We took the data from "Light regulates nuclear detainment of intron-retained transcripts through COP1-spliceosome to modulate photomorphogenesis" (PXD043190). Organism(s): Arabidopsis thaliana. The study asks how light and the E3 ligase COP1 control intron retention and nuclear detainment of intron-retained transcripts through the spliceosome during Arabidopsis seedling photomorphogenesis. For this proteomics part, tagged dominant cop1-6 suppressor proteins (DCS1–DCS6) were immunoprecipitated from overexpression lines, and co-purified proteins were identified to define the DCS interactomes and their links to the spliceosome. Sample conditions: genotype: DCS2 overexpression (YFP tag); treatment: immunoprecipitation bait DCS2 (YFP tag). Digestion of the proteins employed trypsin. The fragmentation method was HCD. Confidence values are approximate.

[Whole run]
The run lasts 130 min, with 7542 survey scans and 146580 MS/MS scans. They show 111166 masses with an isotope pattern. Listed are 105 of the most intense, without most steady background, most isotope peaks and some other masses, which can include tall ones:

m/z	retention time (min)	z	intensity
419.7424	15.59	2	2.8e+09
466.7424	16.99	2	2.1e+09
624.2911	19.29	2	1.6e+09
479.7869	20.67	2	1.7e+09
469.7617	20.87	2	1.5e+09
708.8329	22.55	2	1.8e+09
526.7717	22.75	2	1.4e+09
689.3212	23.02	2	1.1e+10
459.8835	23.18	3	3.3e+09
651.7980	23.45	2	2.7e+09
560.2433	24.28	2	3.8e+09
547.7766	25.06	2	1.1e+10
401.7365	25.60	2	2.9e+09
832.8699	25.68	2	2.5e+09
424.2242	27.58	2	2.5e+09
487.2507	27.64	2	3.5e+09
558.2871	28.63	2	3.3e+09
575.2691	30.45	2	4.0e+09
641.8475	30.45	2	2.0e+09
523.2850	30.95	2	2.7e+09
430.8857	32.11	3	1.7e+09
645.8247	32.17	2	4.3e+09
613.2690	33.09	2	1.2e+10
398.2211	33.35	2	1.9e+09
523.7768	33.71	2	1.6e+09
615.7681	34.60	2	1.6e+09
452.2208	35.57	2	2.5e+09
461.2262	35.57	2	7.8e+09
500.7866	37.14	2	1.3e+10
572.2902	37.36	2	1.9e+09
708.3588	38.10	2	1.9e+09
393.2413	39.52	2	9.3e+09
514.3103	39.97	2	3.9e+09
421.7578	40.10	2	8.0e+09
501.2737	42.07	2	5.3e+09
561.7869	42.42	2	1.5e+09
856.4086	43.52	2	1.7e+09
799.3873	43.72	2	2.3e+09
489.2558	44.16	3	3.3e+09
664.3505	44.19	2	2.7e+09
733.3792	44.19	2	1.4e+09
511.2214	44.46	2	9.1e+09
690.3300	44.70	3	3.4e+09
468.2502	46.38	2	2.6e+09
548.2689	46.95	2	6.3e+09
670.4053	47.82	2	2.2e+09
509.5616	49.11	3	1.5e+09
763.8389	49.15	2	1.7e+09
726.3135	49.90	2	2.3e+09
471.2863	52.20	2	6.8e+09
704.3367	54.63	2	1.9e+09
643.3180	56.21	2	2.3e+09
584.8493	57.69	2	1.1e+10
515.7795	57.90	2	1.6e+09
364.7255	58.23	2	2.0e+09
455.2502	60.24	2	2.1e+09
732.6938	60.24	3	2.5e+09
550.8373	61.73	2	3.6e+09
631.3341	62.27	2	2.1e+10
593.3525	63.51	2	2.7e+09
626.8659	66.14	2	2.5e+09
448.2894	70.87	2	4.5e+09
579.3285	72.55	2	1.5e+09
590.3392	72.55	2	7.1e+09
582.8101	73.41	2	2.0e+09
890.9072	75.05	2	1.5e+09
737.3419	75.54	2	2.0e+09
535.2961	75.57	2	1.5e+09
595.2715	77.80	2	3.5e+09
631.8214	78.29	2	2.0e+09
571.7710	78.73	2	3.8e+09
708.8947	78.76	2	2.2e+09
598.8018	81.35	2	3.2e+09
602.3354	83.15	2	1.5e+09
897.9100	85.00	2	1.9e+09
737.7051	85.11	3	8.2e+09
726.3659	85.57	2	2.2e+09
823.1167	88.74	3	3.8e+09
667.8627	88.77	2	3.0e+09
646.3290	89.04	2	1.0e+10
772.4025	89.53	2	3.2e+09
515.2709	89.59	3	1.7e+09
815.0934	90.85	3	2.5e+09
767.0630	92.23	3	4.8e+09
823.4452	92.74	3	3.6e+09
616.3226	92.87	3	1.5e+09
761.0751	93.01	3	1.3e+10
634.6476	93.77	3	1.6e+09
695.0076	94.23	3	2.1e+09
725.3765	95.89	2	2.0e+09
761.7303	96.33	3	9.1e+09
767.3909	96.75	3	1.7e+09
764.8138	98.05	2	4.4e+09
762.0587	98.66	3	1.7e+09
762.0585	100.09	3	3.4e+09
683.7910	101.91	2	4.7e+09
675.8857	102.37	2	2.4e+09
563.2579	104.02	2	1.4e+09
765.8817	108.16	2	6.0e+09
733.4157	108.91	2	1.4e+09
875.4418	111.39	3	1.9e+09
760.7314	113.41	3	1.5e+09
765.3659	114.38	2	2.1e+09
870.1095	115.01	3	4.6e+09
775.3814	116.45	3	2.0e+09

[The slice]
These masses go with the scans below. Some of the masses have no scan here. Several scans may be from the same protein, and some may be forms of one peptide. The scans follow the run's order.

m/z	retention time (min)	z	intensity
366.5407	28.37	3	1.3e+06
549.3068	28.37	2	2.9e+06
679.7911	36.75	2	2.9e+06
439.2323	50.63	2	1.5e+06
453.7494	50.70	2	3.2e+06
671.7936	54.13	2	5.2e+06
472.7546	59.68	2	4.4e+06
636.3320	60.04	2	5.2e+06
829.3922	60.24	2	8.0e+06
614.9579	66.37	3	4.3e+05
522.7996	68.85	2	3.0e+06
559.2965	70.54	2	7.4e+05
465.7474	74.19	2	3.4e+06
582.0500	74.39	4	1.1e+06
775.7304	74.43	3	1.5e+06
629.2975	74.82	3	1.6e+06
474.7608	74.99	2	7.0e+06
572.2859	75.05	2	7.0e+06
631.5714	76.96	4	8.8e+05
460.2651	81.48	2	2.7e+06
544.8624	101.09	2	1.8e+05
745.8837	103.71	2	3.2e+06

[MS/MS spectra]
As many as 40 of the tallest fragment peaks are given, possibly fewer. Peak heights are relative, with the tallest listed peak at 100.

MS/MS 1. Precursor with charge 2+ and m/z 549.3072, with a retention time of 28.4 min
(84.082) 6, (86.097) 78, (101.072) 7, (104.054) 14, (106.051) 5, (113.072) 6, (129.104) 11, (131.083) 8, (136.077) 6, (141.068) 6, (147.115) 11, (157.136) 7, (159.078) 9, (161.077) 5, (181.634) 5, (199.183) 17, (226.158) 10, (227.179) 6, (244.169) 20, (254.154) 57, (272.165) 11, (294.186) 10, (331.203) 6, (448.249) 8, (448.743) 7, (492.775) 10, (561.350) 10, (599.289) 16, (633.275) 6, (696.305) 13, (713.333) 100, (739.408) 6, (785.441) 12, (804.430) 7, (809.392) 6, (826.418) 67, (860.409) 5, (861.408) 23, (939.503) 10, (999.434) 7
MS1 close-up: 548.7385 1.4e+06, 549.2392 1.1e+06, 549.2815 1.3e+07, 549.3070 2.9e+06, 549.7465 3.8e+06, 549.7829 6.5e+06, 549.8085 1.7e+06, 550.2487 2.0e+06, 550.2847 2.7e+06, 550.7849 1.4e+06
Interpreted peaks: imm K-NH3 (84.082) | imm L/I (86.097) | imm Q (101.072) | y1-H2O (129.104) | y1 (147.115) | a2 (157.136) | y2 (294.186) | y8-H2O 2+ (448.249) | y8-NH3 2+ (448.743) | y9 2+ (492.775) | y5 (561.350) | y7 (785.441)
First choice: LAQSHGPIFK (firm, 99%)
Protein: CYP706A5 (At4g12310, A0A178UVW4)

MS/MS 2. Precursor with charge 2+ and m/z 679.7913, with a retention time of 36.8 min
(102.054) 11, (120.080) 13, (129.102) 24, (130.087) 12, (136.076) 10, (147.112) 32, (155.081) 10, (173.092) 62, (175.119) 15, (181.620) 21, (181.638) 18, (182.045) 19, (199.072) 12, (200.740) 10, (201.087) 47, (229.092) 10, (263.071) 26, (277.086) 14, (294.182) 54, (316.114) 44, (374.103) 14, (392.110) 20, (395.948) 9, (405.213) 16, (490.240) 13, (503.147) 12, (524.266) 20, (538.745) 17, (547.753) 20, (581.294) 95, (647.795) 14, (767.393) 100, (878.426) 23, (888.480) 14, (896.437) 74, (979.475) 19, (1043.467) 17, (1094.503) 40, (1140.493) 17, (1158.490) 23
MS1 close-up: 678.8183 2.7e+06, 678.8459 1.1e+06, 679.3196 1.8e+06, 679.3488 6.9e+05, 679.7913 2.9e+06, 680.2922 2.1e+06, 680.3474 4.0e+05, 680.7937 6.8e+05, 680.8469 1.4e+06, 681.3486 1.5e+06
Interpreted peaks: imm E (102.054) | imm F (120.080) | y1-H2O (129.102) | y1-NH3 (130.087) | y1 (147.112) | a2 (173.092) | b2 (201.087) | internal DM(+15.99) (263.071) | internal M(+15.99)E (277.086) | y2 (294.182) | b3 (316.114) | internal EDM(+15.99)-H2O (374.103) | internal EDM(+15.99) (392.110) | y3-H2O (405.213) | y4 (524.266) | y5 (581.294) | p-CH4SO 2+ (647.795) | y7 (767.393) | y8-H2O (878.426) | y8 (896.437) | y9-CH4SO (979.475) | y9 (1043.467) | y10-CH4SO (1094.503) | y10-H2O (1140.493) | y10 (1158.490)
First choice: AEDM(+15.99)ESVGTEFK (firm, 99%)
Protein: CYP706A5 (At4g12310, A0A178UVW4)

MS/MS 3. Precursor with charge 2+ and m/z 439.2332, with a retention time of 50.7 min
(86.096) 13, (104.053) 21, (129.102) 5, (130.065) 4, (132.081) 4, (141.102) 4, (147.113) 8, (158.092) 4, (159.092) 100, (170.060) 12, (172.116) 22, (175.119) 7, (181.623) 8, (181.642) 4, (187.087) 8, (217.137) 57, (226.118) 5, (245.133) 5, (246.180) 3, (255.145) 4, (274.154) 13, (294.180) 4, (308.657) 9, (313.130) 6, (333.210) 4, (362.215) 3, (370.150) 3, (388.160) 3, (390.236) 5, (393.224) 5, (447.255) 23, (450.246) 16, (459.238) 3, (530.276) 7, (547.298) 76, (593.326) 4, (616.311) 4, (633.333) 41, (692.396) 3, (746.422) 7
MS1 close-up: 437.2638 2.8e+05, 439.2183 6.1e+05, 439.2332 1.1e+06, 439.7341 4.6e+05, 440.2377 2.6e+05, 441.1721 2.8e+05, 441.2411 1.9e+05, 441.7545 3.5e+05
Interpreted peaks: imm L/I (86.096) | imm M (104.053) | y1-H2O (129.102) | y1 (147.113) | imm W (159.092) | a2 (217.137) | b2 (245.133) | y2 (246.180) | y6-NH3 2+ (308.657) | y3 (333.210) | internal WGGS (388.160) | y4 (390.236) | y5 (447.255) | y6-NH3 (616.311) | y6 (633.333) | y7 (746.422)
First choice: MLWGGSVK (firm, 99%)
Protein: CYP706A5 (At4g12310, A0A178UVW4)

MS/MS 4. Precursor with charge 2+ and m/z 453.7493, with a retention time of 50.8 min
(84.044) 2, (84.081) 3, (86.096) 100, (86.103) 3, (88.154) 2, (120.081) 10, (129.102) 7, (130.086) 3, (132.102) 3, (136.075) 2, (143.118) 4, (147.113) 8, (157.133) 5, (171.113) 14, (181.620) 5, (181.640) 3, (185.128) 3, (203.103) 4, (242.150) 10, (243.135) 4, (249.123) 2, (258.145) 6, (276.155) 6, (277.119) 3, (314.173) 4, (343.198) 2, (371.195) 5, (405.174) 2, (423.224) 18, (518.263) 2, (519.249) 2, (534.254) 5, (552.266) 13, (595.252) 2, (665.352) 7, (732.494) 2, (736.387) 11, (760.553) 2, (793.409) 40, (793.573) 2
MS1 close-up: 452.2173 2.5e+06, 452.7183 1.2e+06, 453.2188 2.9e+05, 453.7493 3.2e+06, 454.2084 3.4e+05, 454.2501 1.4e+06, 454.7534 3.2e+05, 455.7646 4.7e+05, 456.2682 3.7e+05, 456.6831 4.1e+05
Interpreted peaks: imm E-H2O (84.044) | imm K-NH3 (84.081) | imm L/I (86.096) | imm F (120.081) | y1-H2O (129.102) | y1-NH3 (130.086) | a2 (143.118) | y1 (147.113) | internal AI-CO (157.133) | b2 (171.113) | internal AI (185.128) | b3 (242.150) | internal IE (243.135) | internal EF-CO (249.123) | y2-H2O (258.145) | y2 (276.155) | internal EF (277.119) | internal AIE (314.173) | internal GAIE (371.195) | y3 (423.224) | y4-H2O (534.254) | y4 (552.266) | y5 (665.352) | y6 (736.387) | y7 (793.409)
First choice: IGAIEFEK (firm, 99%)
Protein: phosphoglucomutase (alpha-D-glucose-1,6-bisphosphate-dependent) (AT9943_LOCUS2029, A0A7G2DSK9)

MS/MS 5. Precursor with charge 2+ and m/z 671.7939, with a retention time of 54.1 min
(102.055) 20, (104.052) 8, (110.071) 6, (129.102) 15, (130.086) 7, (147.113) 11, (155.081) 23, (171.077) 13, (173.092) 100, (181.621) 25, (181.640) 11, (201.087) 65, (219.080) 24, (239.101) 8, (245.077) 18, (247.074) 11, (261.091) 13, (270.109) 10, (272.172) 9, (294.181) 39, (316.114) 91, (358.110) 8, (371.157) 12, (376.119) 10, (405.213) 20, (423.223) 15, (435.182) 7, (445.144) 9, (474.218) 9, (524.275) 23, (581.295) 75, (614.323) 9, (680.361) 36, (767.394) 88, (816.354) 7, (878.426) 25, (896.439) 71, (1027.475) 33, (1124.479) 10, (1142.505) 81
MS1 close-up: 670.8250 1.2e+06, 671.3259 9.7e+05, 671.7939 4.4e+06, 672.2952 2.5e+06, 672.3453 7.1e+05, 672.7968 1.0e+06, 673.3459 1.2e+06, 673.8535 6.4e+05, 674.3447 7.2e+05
Compared with scan 2, the neutral mass is about 15.99 Da lighter. Recurring here: scan 2's b2, b3, y1, y2, y4, y5, y7 and y8. Moved by the same mass: scan 2's y9 to 1027.475, y10 to 1142.505.
Interpreted peaks: imm E (102.055) | imm M (104.052) | y1-H2O (129.102) | y1-NH3 (130.086) | y1 (147.113) | a2 (173.092) | b2 (201.087) | internal DM-CO (219.080) | internal ED (245.077) | internal DM (247.074) | internal ME (261.091) | y2 (294.181) | b3 (316.114) | internal EDM-H2O (358.110) | internal EDM (376.119) | y3-H2O (405.213) | y3 (423.223) | y4 (524.275) | y5 (581.295) | y6 (680.361) | y7 (767.394) | y8-H2O (878.426) | y8 (896.439) | y9 (1027.475) | y10 (1142.505)
First choice: AEDMESVGTEFK (firm, 99%)
Protein: CYP706A5 (At4g12310, A0A178UVW4)

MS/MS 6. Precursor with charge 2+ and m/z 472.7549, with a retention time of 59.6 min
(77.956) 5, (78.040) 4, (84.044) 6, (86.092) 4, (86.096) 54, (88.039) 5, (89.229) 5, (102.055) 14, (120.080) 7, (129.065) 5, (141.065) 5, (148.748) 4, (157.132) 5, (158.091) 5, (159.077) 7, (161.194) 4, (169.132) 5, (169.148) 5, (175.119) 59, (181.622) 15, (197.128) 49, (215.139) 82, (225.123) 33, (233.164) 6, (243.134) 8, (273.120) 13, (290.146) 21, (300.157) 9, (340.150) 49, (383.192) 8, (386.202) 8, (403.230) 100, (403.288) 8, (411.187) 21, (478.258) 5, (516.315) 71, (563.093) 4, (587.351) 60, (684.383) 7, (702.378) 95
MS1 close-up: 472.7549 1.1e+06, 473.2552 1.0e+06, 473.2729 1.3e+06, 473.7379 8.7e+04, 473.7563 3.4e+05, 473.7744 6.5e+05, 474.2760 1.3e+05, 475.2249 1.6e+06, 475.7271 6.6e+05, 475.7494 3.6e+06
Interpreted peaks: imm E-H2O (84.044) | imm L/I (86.096) | imm D (88.039) | a1 (102.055) | y1-NH3 (158.091) | y1 (175.119) | a2 (215.139) | b2-H2O (225.123) | b2 (243.134) | y2-NH3 (273.120) | y2 (290.146) | internal LDA (300.157) | b3-H2O (340.150) | y3-NH3 (386.202) | y3 (403.230) | b4-H2O (411.187) | y4 (516.315) | y5 (587.351) | y6 (702.378)
First choice: ELDAILDR (firm, 99%)
Protein: a variant or close relative of CYP706A5 (At4g12310, A0A178UVW4)

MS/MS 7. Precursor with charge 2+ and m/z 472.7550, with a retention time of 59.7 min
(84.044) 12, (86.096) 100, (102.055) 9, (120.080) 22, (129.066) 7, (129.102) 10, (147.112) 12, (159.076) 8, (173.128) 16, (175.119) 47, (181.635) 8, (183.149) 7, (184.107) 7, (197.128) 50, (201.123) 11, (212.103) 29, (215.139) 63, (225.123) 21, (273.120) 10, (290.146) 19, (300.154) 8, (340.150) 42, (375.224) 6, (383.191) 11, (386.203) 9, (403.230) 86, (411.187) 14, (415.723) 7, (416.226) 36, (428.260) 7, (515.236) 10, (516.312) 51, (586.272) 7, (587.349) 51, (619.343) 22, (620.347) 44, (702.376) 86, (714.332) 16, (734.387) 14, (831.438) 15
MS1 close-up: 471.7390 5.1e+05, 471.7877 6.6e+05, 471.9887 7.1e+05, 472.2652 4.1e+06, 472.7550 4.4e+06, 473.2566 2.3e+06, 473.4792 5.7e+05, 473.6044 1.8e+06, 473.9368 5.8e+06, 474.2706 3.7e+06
Same precursor as scan 6 and at about the same time. Shared peaks include that scan's y1, y2, y3, y4, y5 and y6.
Interpreted peaks: imm E-H2O (84.044) | imm L/I (86.096) | a1 (102.055) | y1 (175.119) | a2 (215.139) | b2-H2O (225.123) | y2-NH3 (273.120) | y2 (290.146) | internal LDA (300.154) | b3-H2O (340.150) | y3-NH3 (386.203) | y3 (403.230) | b4-H2O (411.187) | y4 (516.312) | y5 (587.349) | y6 (702.376)
First choice: ELDAILDR (firm, 99%)
Protein: a variant or close relative of CYP706A5 (At4g12310, A0A178UVW4)

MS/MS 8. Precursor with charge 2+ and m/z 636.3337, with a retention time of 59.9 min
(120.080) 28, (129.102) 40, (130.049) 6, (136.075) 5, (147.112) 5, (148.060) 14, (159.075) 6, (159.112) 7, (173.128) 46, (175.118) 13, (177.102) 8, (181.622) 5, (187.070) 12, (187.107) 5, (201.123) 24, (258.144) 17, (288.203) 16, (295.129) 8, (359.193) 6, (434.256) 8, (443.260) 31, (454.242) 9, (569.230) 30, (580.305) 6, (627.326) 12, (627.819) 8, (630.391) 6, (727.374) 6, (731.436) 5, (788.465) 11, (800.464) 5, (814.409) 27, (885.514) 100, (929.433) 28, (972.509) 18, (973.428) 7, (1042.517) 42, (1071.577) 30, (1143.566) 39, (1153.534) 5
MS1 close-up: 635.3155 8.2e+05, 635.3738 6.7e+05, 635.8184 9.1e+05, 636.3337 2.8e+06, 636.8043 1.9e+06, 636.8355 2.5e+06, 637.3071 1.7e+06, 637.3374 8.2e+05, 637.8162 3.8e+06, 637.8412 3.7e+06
Interpreted peaks: imm F (120.080) | imm Y (136.075) | y1 (175.118) | y2 (288.203) | y4 (580.305) | p-H2O 2+ (627.326) | p-NH3 2+ (627.819) | y5 (727.374) | y6 (814.409) | y7 (929.433) | y8 (1042.517) | y9 (1143.566)
First choice: KTLDSFYELR (firm, 99%)
Protein: CYP706A5 (At4g12310, A0A178UVW4)

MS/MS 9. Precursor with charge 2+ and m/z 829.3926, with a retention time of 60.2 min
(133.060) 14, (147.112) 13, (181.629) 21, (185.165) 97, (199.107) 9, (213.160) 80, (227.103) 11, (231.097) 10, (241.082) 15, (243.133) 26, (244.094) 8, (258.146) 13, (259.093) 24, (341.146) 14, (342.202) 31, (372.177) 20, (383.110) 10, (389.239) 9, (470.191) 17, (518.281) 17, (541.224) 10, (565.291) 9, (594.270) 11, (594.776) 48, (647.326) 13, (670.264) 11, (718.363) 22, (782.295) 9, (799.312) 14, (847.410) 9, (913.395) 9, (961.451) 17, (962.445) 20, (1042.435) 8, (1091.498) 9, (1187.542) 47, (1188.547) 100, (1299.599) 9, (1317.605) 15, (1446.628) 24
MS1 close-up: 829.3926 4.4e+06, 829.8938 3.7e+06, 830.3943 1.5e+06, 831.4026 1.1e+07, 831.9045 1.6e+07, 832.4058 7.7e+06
Interpreted peaks: y1 (147.112) | a2 (185.165) | internal EP-CO (199.107) | b2 (213.160) | internal EP (227.103) | internal EE-CO (231.097) | internal EE-H2O (241.082) | internal LE (243.133) | internal EN (244.094) | y2-H2O (258.146) | internal EE (259.093) | internal PEN (341.146) | b3 (342.202) | internal LEE (372.177) | y3 (389.239) | internal EPEN (470.191) | y4 (518.281) | internal PENEA (541.224) | y10 2+ (594.270) | y5 (647.326) | internal PENEAE (670.264) | y6 (718.363) | y7 (847.410) | y8 (961.451) | y10 (1187.542)
First choice: VLEEPENEAEELEK (firm, 99%)
Protein: phosphoglucomutase (alpha-D-glucose-1,6-bisphosphate-dependent) (AT9943_LOCUS2029, A0A7G2DSK9)

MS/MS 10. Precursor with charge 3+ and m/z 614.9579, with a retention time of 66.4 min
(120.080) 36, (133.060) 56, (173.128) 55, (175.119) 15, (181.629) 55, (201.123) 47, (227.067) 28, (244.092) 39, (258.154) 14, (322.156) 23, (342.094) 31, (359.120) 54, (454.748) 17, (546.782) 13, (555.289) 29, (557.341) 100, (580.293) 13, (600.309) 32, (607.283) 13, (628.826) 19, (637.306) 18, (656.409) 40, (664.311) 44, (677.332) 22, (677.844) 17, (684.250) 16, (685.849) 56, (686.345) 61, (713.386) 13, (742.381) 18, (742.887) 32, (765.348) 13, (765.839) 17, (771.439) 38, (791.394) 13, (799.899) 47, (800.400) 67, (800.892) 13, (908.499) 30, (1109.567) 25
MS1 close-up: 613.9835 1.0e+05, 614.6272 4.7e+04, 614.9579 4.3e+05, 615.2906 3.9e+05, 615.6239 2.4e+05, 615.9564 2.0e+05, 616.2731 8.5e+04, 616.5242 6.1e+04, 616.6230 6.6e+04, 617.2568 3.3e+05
Interpreted peaks: imm F (120.080) | y1 (175.119) | b2-NH3 (227.067) | b2 (244.092) | b3-NH3 (342.094) | b3 (359.120) | y8 2+ (454.748) | y10-NH3 2+ (546.782) | y10 2+ (555.289) | y5 (557.341) | y11 2+ (628.826) | y6 (656.409) | y12-H2O 2+ (677.332) | y12 2+ (686.345) | y13 2+ (742.887) | y7 (771.439) | y14-H2O 2+ (791.394) | y14 2+ (800.400) | y8 (908.499) | y10 (1109.567)
First choice: DQDIN(+0.98)FSNHDVPLTAR (good, 95%)
Protein: CYP706A5 (At4g12310, A0A178UVW4)

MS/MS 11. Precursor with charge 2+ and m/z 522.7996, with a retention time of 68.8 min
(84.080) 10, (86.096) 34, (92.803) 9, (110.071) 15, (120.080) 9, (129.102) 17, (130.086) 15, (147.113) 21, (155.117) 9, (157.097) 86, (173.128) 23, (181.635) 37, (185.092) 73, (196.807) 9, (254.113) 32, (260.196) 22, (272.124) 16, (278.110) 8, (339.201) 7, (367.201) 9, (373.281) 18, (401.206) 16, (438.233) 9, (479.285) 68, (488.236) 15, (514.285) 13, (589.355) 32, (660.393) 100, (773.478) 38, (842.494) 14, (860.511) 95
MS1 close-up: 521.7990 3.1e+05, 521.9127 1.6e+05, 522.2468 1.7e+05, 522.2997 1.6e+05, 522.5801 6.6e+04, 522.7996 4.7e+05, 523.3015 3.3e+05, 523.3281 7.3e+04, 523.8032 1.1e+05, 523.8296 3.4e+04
Interpreted peaks: imm K-NH3 (84.080) | imm L/I (86.096) | y1-H2O (129.102) | y1-NH3 (130.086) | y1 (147.113) | a2 (157.097) | b2 (185.092) | b3-H2O (254.113) | y2 (260.196) | b3 (272.124) | b4-H2O (367.201) | y3 (373.281) | internal LASE (401.206) | b5-H2O (438.233) | y9 2+ (479.285) | p-NH3 2+ (514.285) | y5 (589.355) | y6 (660.393) | y7 (773.478) | y8-H2O (842.494) | y8 (860.511)
First choice: SPSLASEILK (firm, 99%)
Protein: CYP706A5 (At4g12310, A0A178UVW4)

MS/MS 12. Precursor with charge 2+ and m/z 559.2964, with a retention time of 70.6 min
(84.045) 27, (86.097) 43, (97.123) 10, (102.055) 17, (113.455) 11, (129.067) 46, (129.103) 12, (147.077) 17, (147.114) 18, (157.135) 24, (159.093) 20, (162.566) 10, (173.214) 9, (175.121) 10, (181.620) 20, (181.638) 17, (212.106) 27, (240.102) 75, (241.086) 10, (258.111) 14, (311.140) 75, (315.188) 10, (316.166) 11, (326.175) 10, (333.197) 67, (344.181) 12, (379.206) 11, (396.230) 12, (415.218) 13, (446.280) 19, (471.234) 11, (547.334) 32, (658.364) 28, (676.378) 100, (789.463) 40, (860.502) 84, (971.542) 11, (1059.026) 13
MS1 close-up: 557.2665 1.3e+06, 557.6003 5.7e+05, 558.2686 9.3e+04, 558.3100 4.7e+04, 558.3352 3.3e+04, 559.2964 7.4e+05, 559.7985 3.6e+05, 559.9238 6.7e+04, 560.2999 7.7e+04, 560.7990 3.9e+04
Interpreted peaks: imm E-H2O (84.045) | imm L/I (86.097) | a1 (102.055) | y1-H2O (129.103) | y1 (147.114) | imm W (159.093) | b2-H2O (240.102) | b2-NH3 (241.086) | b2 (258.111) | b3-H2O (311.140) | y2-H2O (315.188) | y2-NH3 (316.166) | y2 (333.197) | y3 (446.280) | y4 (547.334) | y5-H2O (658.364) | y5 (676.378) | y6 (789.463) | y7 (860.502) | y8-NH3 (971.542)
First choice: EQAIETLWK (firm, 99%)
Protein: phosphoglucomutase (alpha-D-glucose-1,6-bisphosphate-dependent) (AT9943_LOCUS2029, A0A7G2DSK9)

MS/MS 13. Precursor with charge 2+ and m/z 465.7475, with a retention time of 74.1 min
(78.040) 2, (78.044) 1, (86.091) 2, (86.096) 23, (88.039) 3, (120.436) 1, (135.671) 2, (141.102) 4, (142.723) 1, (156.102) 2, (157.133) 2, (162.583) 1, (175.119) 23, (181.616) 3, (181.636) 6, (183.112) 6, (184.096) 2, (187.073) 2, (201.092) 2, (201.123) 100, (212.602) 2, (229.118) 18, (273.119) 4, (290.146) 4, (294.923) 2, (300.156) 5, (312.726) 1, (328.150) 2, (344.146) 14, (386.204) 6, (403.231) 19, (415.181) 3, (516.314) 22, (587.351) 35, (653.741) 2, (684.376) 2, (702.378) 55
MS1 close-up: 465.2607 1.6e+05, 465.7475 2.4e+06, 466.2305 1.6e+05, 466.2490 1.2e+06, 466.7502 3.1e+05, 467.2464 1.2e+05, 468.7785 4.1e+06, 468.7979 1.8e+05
Interpreted peaks: imm L/I (86.096) | a1 (88.039) | y1 (175.119) | internal DA (187.073) | a2 (201.123) | b2 (229.118) | y2-NH3 (273.119) | y2 (290.146) | internal LDA (300.156) | b3 (344.146) | y3-NH3 (386.204) | y3 (403.231) | b4 (415.181) | y4 (516.314) | y5 (587.351) | y6 (702.378)
First choice: DLDAILDR (firm, 99%)
Protein: CYP706A5 (At4g12310, A0A178UVW4)

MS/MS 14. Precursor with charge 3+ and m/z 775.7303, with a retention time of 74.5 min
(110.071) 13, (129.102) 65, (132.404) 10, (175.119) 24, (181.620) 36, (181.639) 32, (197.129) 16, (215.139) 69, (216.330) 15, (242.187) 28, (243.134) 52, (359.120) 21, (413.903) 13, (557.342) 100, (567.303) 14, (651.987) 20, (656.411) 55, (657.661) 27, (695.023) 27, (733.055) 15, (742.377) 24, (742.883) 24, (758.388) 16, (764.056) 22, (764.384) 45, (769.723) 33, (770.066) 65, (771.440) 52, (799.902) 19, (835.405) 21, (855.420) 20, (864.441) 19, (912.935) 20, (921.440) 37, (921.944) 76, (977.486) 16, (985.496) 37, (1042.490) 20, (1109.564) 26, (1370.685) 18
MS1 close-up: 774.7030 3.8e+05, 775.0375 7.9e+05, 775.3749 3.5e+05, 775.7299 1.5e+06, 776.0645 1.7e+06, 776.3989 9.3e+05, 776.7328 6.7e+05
Against scan 10, the neutral mass is about 482.32 Da heavier. The peaks in common include that scan's y1, y5, y6, y7 and y10.
Interpreted peaks: imm H (110.071) | y1 (175.119) | internal VP (197.129) | a2 (215.139) | internal LK (242.187) | b2 (243.134) | internal DQD (359.120) | y5 (557.342) | y6 (656.411) | y18 3+ (695.023) | y13 2+ (742.377) | y13 2+ isotope (742.883) | p-H2O 3+ (769.723) | p-NH3 3+ (770.066) | y7 (771.440) | y14 2+ (799.902) | b14 2+ (835.405) | y15-NH3 2+ (855.420) | y16-NH3 2+ (912.935) | y16 2+ (921.440) | y16 2+ isotope (921.944) | y17 2+ (985.496) | y10 (1109.564) | y12 (1370.685)
First choice: EILKDQDINFSNHDVPLTAR (firm, 99%)
Protein: CYP706A5 (At4g12310, A0A178UVW4)

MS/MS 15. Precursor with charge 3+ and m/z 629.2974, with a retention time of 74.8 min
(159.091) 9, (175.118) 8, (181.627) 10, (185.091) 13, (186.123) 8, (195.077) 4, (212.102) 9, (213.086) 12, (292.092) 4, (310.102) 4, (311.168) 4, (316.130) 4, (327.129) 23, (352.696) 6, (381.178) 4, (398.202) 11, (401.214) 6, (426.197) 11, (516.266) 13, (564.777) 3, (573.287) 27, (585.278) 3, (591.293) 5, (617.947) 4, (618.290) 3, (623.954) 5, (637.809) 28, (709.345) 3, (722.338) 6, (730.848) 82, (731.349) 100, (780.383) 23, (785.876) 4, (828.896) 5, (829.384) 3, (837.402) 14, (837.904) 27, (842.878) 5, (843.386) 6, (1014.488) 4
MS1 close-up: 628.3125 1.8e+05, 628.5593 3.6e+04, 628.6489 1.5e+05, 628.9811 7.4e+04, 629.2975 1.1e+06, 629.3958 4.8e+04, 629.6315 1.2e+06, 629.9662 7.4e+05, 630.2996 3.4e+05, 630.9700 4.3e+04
Interpreted peaks: imm W (159.091) | y1 (175.118) | a2 (185.091) | b2-H2O (195.077) | internal PN (212.102) | b2 (213.086) | b3-NH3 (310.102) | internal PNV (311.168) | internal WE (316.130) | b3 (327.129) | y5 2+ (352.696) | a4 (398.202) | y3 (401.214) | b4 (426.197) | y8 2+ (516.266) | y9-NH3 2+ (564.777) | y9 2+ (573.287) | y10 2+ (637.809) | y11-NH3 2+ (722.338) | y11 2+ (730.848) | y11 2+ isotope (731.349) | y12 2+ (780.383) | y13-NH3 2+ (828.896) | y13 2+ (837.402) | y13 2+ isotope (837.904)
First choice: DPNVWENPTEFRPER (firm, 99%)
Protein: a variant or close relative of CYP706A5 (At4g12310, A0A178UVW4)

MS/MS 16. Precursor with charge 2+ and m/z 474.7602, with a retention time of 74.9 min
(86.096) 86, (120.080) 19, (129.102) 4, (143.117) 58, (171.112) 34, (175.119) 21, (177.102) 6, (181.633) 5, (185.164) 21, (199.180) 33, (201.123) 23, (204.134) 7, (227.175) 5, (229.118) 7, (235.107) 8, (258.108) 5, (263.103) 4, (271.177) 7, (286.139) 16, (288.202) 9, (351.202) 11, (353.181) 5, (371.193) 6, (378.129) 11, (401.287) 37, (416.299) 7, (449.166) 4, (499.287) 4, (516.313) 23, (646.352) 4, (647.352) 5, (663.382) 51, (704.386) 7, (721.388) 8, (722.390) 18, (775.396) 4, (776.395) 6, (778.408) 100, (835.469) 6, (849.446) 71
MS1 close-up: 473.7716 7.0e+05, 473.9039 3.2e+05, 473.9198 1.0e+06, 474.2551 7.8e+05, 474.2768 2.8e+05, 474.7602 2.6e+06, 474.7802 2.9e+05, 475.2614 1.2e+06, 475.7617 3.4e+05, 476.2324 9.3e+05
Interpreted peaks: imm L/I (86.096) | imm F (120.080) | a2 (143.117) | b2 (171.112) | y1 (175.119) | internal IL-CO (199.180) | internal DI-CO (201.123) | internal IL (227.175) | internal DI (229.118) | internal DF-CO (235.107) | internal DF (263.103) | y2-NH3 (271.177) | b3 (286.139) | y2 (288.202) | internal DFD (378.129) | y3 (401.287) | internal ADFD (449.166) | y4-NH3 (499.287) | y4 (516.313) | y5-NH3 (646.352) | y5 (663.382) | y6 (778.408) | y7 (849.446)
First choice: VADFDILR (firm, 99%)
Protein: phosphoglucomutase (alpha-D-glucose-1,6-bisphosphate-dependent) (AT9943_LOCUS2029, A0A7G2DSK9)

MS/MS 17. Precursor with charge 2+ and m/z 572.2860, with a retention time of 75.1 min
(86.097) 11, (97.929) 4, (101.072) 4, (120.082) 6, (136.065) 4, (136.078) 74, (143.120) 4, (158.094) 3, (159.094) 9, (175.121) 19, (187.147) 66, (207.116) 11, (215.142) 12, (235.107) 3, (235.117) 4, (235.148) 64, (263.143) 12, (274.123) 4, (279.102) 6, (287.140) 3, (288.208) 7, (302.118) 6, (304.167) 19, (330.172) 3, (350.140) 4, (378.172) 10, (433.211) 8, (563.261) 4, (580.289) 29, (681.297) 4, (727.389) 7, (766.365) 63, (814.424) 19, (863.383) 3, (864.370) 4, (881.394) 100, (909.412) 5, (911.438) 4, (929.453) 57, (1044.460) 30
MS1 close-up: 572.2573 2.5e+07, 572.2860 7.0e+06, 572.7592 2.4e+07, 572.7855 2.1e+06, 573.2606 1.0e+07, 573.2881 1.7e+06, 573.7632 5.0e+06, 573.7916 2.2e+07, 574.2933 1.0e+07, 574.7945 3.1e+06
Relative to scan 8, this peptide measures about 128.10 Da lighter. Shared peaks include that scan's y1, y2, y5, y6 and y7.
Interpreted peaks: imm L/I (86.097) | imm F (120.082) | imm Y (136.078) | y1-NH3 (158.094) | y1 (175.121) | a2 (187.147) | b2 (215.142) | y2 (288.208) | b3 (330.172) | internal DSF (350.140) | y5 (727.389) | y6 (814.424) | y7-H2O (911.438) | y7 (929.453)
First choice: TLDSFYELR (firm, 99%)
Protein: CYP706A5 (At4g12310, A0A178UVW4)

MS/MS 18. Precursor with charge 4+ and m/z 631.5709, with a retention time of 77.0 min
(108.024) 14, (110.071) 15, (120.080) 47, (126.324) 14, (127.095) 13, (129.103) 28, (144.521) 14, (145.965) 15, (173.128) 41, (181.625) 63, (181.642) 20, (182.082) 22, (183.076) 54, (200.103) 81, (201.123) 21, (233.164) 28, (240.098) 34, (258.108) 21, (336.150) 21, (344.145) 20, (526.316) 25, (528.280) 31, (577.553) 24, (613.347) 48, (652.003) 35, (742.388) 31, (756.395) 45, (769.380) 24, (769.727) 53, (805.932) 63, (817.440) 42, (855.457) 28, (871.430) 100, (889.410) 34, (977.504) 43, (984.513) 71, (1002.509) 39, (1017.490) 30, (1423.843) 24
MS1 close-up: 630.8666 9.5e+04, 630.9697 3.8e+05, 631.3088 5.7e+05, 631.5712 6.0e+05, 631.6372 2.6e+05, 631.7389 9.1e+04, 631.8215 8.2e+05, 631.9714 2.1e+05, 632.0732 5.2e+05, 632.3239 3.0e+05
Interpreted peaks: imm H (110.071) | b2-NH3 (183.076) | b2 (200.103) | internal QE-H2O (240.098) | internal QE (258.108) | internal DEV (344.145) | y4 (526.316) | y5 (613.347) | y17 3+ (652.003) | y6 (742.388) | y13 2+ (756.395) | y14 2+ (805.932) | y15 2+ (855.457) | y7 (871.430) | y17 2+ (977.504) | y8 (984.513)
First choice: AQQELDEVVGKDNIIEESHITR (good, 90%)
Protein: a variant or close relative of CYP706A5 (At4g12310, A0A178UVW4)

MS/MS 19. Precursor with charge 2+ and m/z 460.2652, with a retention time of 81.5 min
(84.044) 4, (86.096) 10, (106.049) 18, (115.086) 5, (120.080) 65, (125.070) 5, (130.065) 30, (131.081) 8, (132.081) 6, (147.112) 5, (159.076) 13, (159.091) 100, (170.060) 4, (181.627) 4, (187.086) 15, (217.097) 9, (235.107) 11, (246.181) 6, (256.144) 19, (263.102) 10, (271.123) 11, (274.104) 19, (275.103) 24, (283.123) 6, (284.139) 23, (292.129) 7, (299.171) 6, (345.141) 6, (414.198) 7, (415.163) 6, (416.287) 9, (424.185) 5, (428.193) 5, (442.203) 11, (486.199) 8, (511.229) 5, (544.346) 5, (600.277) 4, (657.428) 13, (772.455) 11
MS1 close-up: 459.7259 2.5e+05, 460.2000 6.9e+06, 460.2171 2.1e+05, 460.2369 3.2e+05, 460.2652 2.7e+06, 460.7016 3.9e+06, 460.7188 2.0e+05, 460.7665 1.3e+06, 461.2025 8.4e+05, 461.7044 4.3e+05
Interpreted peaks: imm Q-NH3 (84.044) | imm L/I (86.096) | imm F (120.080) | y1 (147.112) | a2 (235.107) | y2 (246.181) | b2 (263.102) | internal LQG (299.171) | internal DLQG (414.198) | y4 (416.287) | y5 (544.346) | y6 (657.428) | y7 (772.455)
First choice: FDLQGLVK (firm, 99%)
Protein: CYP706A5 (At4g12310, A0A178UVW4)

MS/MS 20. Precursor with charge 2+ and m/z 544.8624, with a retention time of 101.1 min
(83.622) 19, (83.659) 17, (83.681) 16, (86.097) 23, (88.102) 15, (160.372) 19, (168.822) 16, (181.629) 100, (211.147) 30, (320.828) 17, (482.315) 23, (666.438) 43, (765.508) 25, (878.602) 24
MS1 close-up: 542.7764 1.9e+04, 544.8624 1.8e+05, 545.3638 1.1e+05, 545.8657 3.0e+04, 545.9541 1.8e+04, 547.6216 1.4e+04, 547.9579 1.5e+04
Interpreted peaks: imm L/I (86.097) | b2 (211.147) | y4 (482.315) | y6 (666.438) | y7 (765.508)
First choice: IPLVALPIPR (good, 90%)
Protein: a variant or close relative of CYP706A5 (At4g12310, A0A178UVW4)

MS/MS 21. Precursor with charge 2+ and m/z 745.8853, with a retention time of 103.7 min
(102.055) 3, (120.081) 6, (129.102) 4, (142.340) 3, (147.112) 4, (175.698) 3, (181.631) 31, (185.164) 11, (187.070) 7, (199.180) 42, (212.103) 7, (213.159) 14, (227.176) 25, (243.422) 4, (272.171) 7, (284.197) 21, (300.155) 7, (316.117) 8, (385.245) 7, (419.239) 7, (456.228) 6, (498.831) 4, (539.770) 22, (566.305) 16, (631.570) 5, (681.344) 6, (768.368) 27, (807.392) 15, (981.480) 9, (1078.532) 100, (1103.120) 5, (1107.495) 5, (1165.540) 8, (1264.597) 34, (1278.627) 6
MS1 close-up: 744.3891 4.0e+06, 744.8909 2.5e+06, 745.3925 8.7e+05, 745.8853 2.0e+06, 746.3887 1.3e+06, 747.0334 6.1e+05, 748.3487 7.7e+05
Interpreted peaks: imm E (102.055) | imm F (120.081) | internal GE (187.070) | a2 (199.180) | internal PN (212.103) | b2 (227.176) | y2 (272.171) | b3 (284.197) | internal LGE (300.155) | y3 (419.239) | y9 2+ (539.770) | y4 (566.305) | y6 (768.368) | y8 (981.480) | y9 (1078.532) | y11 (1264.597)
First choice: LLGEPNVSDFFPR (firm, 99%)
Protein: a variant or close relative of CYP706A5 (At4g12310, A0A178UVW4)

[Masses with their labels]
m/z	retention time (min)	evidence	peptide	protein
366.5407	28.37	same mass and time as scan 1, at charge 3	LAQSHGPIFK	CYP706A5 (A0A178UVW4)
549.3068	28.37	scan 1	LAQSHGPIFK	CYP706A5 (A0A178UVW4)
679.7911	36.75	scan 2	AEDM(+15.99)ESVGTEFK	CYP706A5 (A0A178UVW4)
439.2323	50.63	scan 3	MLWGGSVK	CYP706A5 (A0A178UVW4)
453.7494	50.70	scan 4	IGAIEFEK	phosphoglucomutase (alpha-D-glucose-1,6-bisphosphate-dependent) (A0A7G2DSK9)
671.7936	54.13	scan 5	AEDMESVGTEFK	CYP706A5 (A0A178UVW4)
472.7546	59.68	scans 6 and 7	ELDAILDR	a variant or close relative of CYP706A5 (A0A178UVW4)
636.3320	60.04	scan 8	KTLDSFYELR	CYP706A5 (A0A178UVW4)
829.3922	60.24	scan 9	VLEEPENEAEELEK	phosphoglucomutase (alpha-D-glucose-1,6-bisphosphate-dependent) (A0A7G2DSK9)
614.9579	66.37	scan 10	DQDIN(+0.98)FSNHDVPLTAR	CYP706A5 (A0A178UVW4)
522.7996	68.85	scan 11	SPSLASEILK	CYP706A5 (A0A178UVW4)
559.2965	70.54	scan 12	EQAIETLWK	phosphoglucomutase (alpha-D-glucose-1,6-bisphosphate-dependent) (A0A7G2DSK9)
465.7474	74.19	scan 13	DLDAILDR	CYP706A5 (A0A178UVW4)
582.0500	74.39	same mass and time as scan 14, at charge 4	EILKDQDINFSNHDVPLTAR	CYP706A5 (A0A178UVW4)
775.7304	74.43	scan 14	EILKDQDINFSNHDVPLTAR	CYP706A5 (A0A178UVW4)
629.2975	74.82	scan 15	DPNVWENPTEFRPER	a variant or close relative of CYP706A5 (A0A178UVW4)
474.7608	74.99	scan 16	VADFDILR	phosphoglucomutase (alpha-D-glucose-1,6-bisphosphate-dependent) (A0A7G2DSK9)
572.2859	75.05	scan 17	TLDSFYELR	CYP706A5 (A0A178UVW4)
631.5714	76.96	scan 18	AQQELDEVVGKDNIIEESHITR	a variant or close relative of CYP706A5 (A0A178UVW4)
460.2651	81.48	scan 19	FDLQGLVK	CYP706A5 (A0A178UVW4)
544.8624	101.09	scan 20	IPLVALPIPR	a variant or close relative of CYP706A5 (A0A178UVW4)
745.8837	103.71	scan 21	LLGEPNVSDFFPR	a variant or close relative of CYP706A5 (A0A178UVW4)

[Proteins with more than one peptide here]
- Scans 1, 2, 3, 5, 6, 7, 8, 10, 11, 13, 14, 15, 17, 18, 19, 20 and 21: 15 peptides of CYP706A5 (At4g12310, A0A178UVW4) or of its close relatives.
- Scans 4, 9, 12 and 16: 4 peptides of phosphoglucomutase (alpha-D-glucose-1,6-bisphosphate-dependent) (AT9943_LOCUS2029, A0A7G2DSK9). These scans cover residues 122-130, 227-234, 398-405 and 622-635 of its 1433 residues.